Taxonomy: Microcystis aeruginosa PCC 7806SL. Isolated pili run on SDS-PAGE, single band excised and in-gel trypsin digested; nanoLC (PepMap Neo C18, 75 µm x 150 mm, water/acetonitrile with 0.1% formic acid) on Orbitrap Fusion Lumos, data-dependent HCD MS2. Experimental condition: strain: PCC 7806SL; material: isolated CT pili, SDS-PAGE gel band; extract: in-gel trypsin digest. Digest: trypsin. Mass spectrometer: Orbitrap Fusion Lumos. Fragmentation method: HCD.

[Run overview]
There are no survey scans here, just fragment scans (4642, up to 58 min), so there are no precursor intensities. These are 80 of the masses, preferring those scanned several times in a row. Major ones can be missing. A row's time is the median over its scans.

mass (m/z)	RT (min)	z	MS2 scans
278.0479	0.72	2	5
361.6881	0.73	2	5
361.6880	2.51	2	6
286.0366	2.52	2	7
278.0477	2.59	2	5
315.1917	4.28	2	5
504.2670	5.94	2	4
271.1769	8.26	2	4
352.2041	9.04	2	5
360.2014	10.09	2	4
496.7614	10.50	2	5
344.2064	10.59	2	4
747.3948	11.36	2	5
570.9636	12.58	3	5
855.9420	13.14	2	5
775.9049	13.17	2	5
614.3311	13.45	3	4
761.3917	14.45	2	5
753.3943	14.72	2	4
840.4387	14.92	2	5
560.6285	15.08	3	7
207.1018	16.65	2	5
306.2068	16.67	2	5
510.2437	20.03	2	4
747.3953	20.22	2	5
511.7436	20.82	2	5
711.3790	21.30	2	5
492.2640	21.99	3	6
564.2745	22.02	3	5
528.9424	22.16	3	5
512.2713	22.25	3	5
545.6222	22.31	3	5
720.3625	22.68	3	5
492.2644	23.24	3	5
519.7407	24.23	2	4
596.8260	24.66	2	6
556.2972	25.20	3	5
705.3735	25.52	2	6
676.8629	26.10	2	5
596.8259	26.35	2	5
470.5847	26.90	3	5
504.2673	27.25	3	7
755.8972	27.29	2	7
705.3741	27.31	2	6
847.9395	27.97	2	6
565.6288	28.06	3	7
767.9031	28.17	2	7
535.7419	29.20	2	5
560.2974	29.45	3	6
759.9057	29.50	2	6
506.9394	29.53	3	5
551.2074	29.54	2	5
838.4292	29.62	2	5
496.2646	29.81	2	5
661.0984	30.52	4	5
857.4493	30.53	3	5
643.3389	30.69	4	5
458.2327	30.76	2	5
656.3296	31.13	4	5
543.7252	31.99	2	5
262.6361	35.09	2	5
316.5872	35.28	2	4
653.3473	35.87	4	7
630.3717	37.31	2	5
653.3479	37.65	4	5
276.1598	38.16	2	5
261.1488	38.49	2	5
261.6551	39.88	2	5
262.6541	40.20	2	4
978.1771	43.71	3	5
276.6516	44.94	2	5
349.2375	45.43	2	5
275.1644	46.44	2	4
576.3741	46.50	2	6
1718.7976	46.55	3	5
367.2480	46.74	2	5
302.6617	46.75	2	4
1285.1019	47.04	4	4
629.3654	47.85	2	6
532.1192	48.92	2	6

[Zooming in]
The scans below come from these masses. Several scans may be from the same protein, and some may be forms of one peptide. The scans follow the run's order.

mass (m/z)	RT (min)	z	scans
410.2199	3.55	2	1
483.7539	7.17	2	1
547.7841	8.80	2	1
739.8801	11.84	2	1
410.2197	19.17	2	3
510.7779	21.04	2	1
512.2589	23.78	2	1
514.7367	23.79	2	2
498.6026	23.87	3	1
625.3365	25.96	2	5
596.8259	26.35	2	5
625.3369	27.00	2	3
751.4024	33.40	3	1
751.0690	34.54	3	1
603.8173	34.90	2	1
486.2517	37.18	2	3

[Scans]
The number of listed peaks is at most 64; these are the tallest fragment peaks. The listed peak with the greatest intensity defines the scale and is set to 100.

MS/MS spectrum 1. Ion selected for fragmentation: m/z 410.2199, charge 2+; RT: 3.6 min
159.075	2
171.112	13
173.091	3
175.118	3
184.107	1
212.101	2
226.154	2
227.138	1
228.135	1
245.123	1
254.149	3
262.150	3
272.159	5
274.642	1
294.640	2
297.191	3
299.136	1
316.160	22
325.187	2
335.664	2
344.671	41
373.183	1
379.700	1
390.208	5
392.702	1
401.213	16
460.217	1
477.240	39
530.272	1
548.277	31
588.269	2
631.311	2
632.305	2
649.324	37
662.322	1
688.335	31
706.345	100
Top candidate: IGTASQSR
Certainty: 99%
Source protein: Uncharacterized protein (BH695_0841, A0AB33BGP6)
Annotated peaks: 706.345 [y7+] | 344.671 [y7-H2O++] | 477.240 [y4+] | 649.324 [y6+] | 688.335 [y7-H2O+] | 548.277 [y5+] | 316.160 [y6-H2O++] | 401.213 [precursor-H2O++] | 171.112 [b2+] | 272.159 [b3+] | 390.208 [y3+] | 262.150 [y2+] | 173.091 [int(TA)] | 254.149 [b3-H2O+] | 175.118 [y1+] | 631.311 [y6-H2O+] | 159.075 [int(GT)] | 325.187 [b4-H2O+] | 274.642 [y5++] | 373.183 [y3-NH3+] | 460.217 [y4-NH3+] | 245.123 [y2-NH3+] | 530.272 [y5-H2O+]

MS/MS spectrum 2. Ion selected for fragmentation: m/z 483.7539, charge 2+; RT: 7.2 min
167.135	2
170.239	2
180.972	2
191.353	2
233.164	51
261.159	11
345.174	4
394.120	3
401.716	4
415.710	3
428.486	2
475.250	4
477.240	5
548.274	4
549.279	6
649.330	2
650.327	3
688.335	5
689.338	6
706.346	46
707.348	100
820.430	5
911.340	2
Relative to scan 1, the neutral mass is about 147.07 Da heavier. The peaks in common include that scan's y4+, y5+, y6+ and y7+.
Top candidate: FIGTASQSR
Certainty: 99%
Source protein: Uncharacterized protein (BH695_0841, A0AB33BGP6)
Annotated peaks: 233.164 [a2+] | 706.346 [y7+] | 261.159 [b2+] | 477.240 [y4+] | 548.274 [y5+] | 649.330 [y6+]

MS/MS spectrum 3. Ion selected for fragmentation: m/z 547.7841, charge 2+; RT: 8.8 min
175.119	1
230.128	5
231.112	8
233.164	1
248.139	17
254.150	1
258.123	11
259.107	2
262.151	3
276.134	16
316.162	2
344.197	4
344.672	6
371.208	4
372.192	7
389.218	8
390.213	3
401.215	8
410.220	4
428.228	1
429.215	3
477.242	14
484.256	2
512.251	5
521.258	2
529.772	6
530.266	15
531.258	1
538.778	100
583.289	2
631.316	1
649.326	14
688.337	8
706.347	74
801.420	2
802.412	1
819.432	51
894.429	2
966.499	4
Relative to scan 2, this peptide measures about 128.06 Da heavier. Recurring here: that scan's y4+, y6+ and y7+. Shifted by that mass: scan 2's b2+ to 389.218 (b3+ here).
Top candidate: QFIGTASQSR
Certainty: 99%
Source protein: Uncharacterized protein (BH695_0841, A0AB33BGP6)
Annotated peaks: 538.778 [precursor-H2O++] | 706.347 [y7+] | 819.432 [y8+] | 248.139 [a2+] | 276.134 [b2+] | 530.266 [b5-NH3+] | 477.242 [y4+] | 649.326 [y6+] | 258.123 [b2-H2O+] | 389.218 [b3+] | 688.337 [b7-NH3+] | 401.215 [y8-H2O++] | 372.192 [b3-NH3+] | 344.672 [y7-H2O++] | 371.208 [b3-H2O+] | 966.499 [y9+] | 410.220 [y8++] | 390.213 [y3+] | 429.215 [b4-NH3+] | 262.151 [y2+] | 259.107 [b2-NH3+] | 316.162 [y6-H2O++] | 801.420 [y8-H2O+] | 428.228 [b4-H2O+] | 802.412 [y8-NH3+] | 175.119 [y1+] | 631.316 [y6-H2O+]

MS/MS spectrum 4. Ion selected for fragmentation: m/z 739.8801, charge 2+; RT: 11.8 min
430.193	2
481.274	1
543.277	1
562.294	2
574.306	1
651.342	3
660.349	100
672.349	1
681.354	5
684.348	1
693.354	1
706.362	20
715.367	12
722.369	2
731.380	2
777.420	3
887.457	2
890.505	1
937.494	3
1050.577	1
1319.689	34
Top candidate: no peptide assigned

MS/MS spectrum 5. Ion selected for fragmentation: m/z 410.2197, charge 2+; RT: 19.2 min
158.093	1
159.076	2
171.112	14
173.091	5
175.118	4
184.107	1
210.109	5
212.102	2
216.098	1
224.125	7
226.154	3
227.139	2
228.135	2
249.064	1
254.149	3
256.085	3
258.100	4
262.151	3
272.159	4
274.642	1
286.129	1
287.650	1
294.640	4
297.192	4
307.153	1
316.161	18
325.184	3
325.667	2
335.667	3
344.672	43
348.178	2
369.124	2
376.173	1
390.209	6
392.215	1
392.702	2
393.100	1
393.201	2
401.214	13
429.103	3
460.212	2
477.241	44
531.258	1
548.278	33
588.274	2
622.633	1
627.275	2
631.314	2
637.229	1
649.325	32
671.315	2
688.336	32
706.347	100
The same precursor as scan 1, but 16 min later. Recurring here: scan 1's y1+, y2+, y3+, y4+, y5+, y5++, y6+ and y7+.
Top candidate: IGTASQSR
Certainty: 99%
Source protein: Uncharacterized protein (BH695_0841, A0AB33BGP6)
Annotated peaks: 706.347 [y7+] | 477.241 [y4+] | 344.672 [y7-H2O++] | 548.278 [y5+] | 688.336 [y7-H2O+] | 649.325 [y6+] | 316.161 [y6-H2O++] | 171.112 [b2+] | 401.214 [precursor-H2O++] | 390.209 [y3+] | 173.091 [int(TA)] | 272.159 [b3+] | 175.118 [y1+] | 262.151 [y2+] | 325.184 [b4-H2O+] | 254.149 [b3-H2O+] | 631.314 [y6-H2O+] | 159.076 [int(GT)] | 460.212 [y4-NH3+] | 274.642 [y5++] | 216.098 [int(SQ)] | 158.093 [y1-NH3+]

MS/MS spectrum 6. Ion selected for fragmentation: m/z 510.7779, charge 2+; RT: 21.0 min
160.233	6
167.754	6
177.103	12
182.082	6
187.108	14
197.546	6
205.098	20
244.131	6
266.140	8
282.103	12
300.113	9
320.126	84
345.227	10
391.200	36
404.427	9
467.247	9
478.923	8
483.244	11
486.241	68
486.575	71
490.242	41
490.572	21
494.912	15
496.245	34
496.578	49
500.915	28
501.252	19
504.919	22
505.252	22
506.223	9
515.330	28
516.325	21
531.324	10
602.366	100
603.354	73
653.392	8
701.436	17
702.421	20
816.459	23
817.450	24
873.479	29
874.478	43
Top candidate: FGDVSGIVRA
Certainty: 99%
Source protein: Uncharacterized protein (BH695_0841, A0AB33BGP6)
Annotated peaks: 602.366 [y6+] | 320.126 [b3+] | 873.479 [y9+] | 515.330 [y5+] | 816.459 [y8+] | 205.098 [b2+] | 701.436 [y7+] | 177.103 [a2+] | 345.227 [y3+] | 506.223 [b5+] | 244.131 [int(VSG)]

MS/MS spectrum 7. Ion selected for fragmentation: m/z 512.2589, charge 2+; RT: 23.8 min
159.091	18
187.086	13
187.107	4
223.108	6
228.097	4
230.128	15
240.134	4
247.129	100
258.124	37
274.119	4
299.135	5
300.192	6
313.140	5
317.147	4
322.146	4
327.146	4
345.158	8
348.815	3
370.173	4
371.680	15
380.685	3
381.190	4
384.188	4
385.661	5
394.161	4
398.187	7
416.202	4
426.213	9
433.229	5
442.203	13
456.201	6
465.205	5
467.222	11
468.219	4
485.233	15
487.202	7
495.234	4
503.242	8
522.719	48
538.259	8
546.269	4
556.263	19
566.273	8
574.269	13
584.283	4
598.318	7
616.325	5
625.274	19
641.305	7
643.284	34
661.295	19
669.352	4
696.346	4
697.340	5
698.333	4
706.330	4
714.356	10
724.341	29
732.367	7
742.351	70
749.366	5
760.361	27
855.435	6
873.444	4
Top candidate: AWTAGTSVLD selected as M+3
Certainty: 30%
Source protein: a variant or close relative of Uncharacterized protein (BH695_0841, A0AB33BGP6), if the peptide is right
Annotated peaks: 247.129 [y2+] | 258.124 [b2+] | 159.091 [imm W] | 230.128 [a2+] | 300.192 [int(SVL)] | 433.229 [y4+] | 317.147 [int(AGTS)]

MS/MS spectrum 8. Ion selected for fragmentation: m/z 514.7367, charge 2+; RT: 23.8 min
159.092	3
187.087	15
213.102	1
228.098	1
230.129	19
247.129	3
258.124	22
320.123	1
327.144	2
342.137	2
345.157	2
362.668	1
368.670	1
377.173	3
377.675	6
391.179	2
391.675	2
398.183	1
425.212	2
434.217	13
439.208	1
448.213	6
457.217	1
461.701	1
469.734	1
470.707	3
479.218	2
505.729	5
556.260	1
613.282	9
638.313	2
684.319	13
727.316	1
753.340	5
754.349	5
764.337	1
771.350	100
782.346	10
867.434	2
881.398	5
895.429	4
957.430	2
Top candidate: unassigned

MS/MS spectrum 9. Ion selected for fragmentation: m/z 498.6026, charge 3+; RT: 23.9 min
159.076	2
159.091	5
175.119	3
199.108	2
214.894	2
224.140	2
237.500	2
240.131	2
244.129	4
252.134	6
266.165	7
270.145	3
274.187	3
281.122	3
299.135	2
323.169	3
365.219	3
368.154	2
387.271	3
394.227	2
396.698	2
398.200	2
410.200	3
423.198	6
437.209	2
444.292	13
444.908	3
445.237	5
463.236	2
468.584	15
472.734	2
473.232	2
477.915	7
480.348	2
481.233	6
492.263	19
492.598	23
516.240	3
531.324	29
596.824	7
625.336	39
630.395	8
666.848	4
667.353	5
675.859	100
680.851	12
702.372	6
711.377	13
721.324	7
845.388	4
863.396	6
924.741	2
Top candidate: AATGSRFGDVSGIVR selected as M+1
Certainty: 99%
Source protein: Uncharacterized protein (BH695_0841, A0AB33BGP6)
Annotated peaks: 675.859 [y13++] | 625.336 [y12++] | 531.324 [y5+] | 492.598 [precursor-H2O+++ M+1] | 492.263 [precursor-H2O+++] | 444.292 [y4+] | 711.377 [y14++] | 630.395 [y6+] | 596.824 [y11++] | 266.165 [y5++] | 863.396 [b9+] | 423.198 [b9-H2O++] | 702.372 [y14-H2O++] | 667.353 [y13-H2O++ M+1] | 244.129 [b3+] | 666.848 [y13-H2O++] | 845.388 [b9-H2O+] | 175.119 [y1+] | 274.187 [y2+] | 387.271 [y3+] | 473.232 [b10-H2O++ M+1] | 159.076 [int(TG)] | 472.734 [b10-H2O++]

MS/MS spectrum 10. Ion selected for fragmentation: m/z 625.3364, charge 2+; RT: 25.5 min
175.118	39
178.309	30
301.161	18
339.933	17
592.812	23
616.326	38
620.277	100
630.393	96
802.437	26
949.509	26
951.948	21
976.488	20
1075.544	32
Top candidate: GSRFGDVSGIVR
Certainty: 90%
Source protein: Uncharacterized protein (BH695_0841, A0AB33BGP6)
Annotated peaks: 620.277 [b6+] | 630.393 [y6+] | 175.118 [y1+] | 616.326 [precursor-H2O++] | 1075.544 [b11+] | 949.509 [y9+] | 802.437 [y8+] | 976.488 [b10+] | 301.161 [b3+]

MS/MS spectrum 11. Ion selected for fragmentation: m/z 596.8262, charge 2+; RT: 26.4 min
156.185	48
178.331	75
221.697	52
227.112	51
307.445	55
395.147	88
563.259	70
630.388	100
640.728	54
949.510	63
Compared with scan 10, the neutral mass is about 57.02 Da lighter. Recurring here: that scan's y6+ and y9+. Moved by the same mass: that scan's b6+ to 563.259 (b5+ here).
Top candidate: SRFGDVSGIVR
Certainty: 60%
Source protein: Uncharacterized protein (BH695_0841, A0AB33BGP6), if the peptide is right
Annotated peaks: 630.388 [y6+] | 563.259 [b5+] | 949.510 [y9+] | 227.112 [b2-NH3+]

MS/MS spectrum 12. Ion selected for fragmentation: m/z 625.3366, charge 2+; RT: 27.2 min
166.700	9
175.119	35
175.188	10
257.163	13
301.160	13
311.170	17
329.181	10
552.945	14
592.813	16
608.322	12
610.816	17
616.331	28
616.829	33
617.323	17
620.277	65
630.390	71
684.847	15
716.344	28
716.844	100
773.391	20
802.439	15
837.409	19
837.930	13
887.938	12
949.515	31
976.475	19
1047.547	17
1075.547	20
Same precursor as scan 10, but 2 min later. Shared peaks include scan 10's b3+, b6+, b10+, b11+, y1+, y6+, y8+ and y9+.
Top candidate: GSRFGDVSGIVR
Certainty: 90%
Source protein: Uncharacterized protein (BH695_0841, A0AB33BGP6)
Annotated peaks: 630.390 [y6+] | 620.277 [b6+] | 175.119 [y1+] | 616.829 [precursor-H2O++ M+1] | 949.515 [y9+] | 616.331 [precursor-H2O++] | 1075.547 [b11+] | 976.475 [b10+] | 1047.547 [a11+] | 802.439 [y8+] | 301.160 [b3+] | 257.163 [y2-NH3+]

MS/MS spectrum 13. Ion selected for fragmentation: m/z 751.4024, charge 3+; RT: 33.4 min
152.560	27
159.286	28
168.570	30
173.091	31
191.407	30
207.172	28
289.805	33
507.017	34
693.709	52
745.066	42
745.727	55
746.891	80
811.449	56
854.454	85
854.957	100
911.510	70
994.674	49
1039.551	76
Top candidate: ATADAISKAATGSRFGDVSGIVR selected as M+2
Certainty: 60%
Source protein: Uncharacterized protein (BH695_0841, A0AB33BGP6), if the peptide is right
Annotated peaks: 854.957 [y17++ M+1] | 854.454 [y17++] | 746.891 [y15++] | 1039.551 [y21++] | 745.066 [precursor-NH3+++] | 173.091 [b2+]

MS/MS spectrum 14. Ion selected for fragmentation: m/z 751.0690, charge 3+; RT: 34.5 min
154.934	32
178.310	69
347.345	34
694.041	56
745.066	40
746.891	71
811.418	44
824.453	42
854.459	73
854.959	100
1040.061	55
Top candidate: ATADAISKAATGSRFGDVSGIVR selected as M+1
Certainty: 60%
Source protein: Uncharacterized protein (BH695_0841, A0AB33BGP6), if the peptide is right
Annotated peaks: 854.959 [y17++ M+1] | 854.459 [y17++] | 746.891 [y15++] | 811.418 [b9-H2O+] | 745.066 [precursor-NH3+++]

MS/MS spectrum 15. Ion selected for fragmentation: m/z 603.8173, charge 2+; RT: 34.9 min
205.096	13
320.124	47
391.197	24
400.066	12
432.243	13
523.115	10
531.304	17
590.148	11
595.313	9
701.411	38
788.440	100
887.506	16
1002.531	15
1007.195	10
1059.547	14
Relative to scan 6, the neutral mass is about 186.08 Da heavier. The peaks in common include that scan's b2+ and b3+. Shifted by that mass: that scan's y3+ to 531.304 (y4+ here), y5+ to 701.411 (y6+ here), y6+ to 788.440 (y7+ here), y7+ to 887.506 (y8+ here), y9+ to 1059.547 (y10+ here).
Top candidate: FGDVSGIVRAW
Certainty: 99%
Source protein: Uncharacterized protein (BH695_0841, A0AB33BGP6)
Annotated peaks: 788.440 [y7+] | 320.124 [b3+] | 701.411 [y6+] | 531.304 [y4+] | 887.506 [y8+] | 1002.531 [b10+] | 1059.547 [y10+] | 205.096 [b2+] | 432.243 [y3+] | 595.313 [precursor-NH3++]

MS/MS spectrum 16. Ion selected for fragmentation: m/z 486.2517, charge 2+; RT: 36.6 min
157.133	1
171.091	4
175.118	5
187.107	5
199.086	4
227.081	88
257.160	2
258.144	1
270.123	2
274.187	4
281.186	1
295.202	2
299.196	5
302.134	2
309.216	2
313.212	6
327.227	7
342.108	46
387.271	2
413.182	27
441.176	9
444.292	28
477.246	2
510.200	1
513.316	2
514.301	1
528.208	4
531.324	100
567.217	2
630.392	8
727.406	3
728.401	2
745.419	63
Top candidate: unknown

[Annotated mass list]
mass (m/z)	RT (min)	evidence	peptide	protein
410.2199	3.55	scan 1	IGTASQSR	Uncharacterized protein (A0AB33BGP6)
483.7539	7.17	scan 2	FIGTASQSR	Uncharacterized protein (A0AB33BGP6)
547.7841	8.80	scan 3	QFIGTASQSR	Uncharacterized protein (A0AB33BGP6)
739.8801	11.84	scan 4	unknown	-
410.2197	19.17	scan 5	IGTASQSR	Uncharacterized protein (A0AB33BGP6)
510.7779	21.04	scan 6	FGDVSGIVRA	Uncharacterized protein (A0AB33BGP6)
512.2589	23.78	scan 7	AWTAGTSVLD selected as M+3 (only a guess)	a variant or close relative of Uncharacterized protein (A0AB33BGP6), if the peptide is right
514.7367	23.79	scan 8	unknown	-
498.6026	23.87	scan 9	AATGSRFGDVSGIVR selected as M+1	Uncharacterized protein (A0AB33BGP6)
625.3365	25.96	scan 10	GSRFGDVSGIVR	Uncharacterized protein (A0AB33BGP6)
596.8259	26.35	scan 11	SRFGDVSGIVR (uncertain)	Uncharacterized protein (A0AB33BGP6), if the peptide is right
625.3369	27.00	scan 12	GSRFGDVSGIVR	Uncharacterized protein (A0AB33BGP6)
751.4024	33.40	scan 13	ATADAISKAATGSRFGDVSGIVR selected as M+2 (uncertain)	Uncharacterized protein (A0AB33BGP6), if the peptide is right
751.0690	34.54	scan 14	ATADAISKAATGSRFGDVSGIVR selected as M+1 (uncertain)	Uncharacterized protein (A0AB33BGP6), if the peptide is right
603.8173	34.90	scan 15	FGDVSGIVRAW	Uncharacterized protein (A0AB33BGP6)
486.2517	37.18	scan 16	unknown	-

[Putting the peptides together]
- Scans 1, 2, 3, 5, 6, 9, 10, 12 and 15: 7 peptides of Uncharacterized protein (BH695_0841, A0AB33BGP6). These scans cover residues 34-43 and 134-150 of its 158 residues. Scans 7, 11, 13 and 14 may belong here too.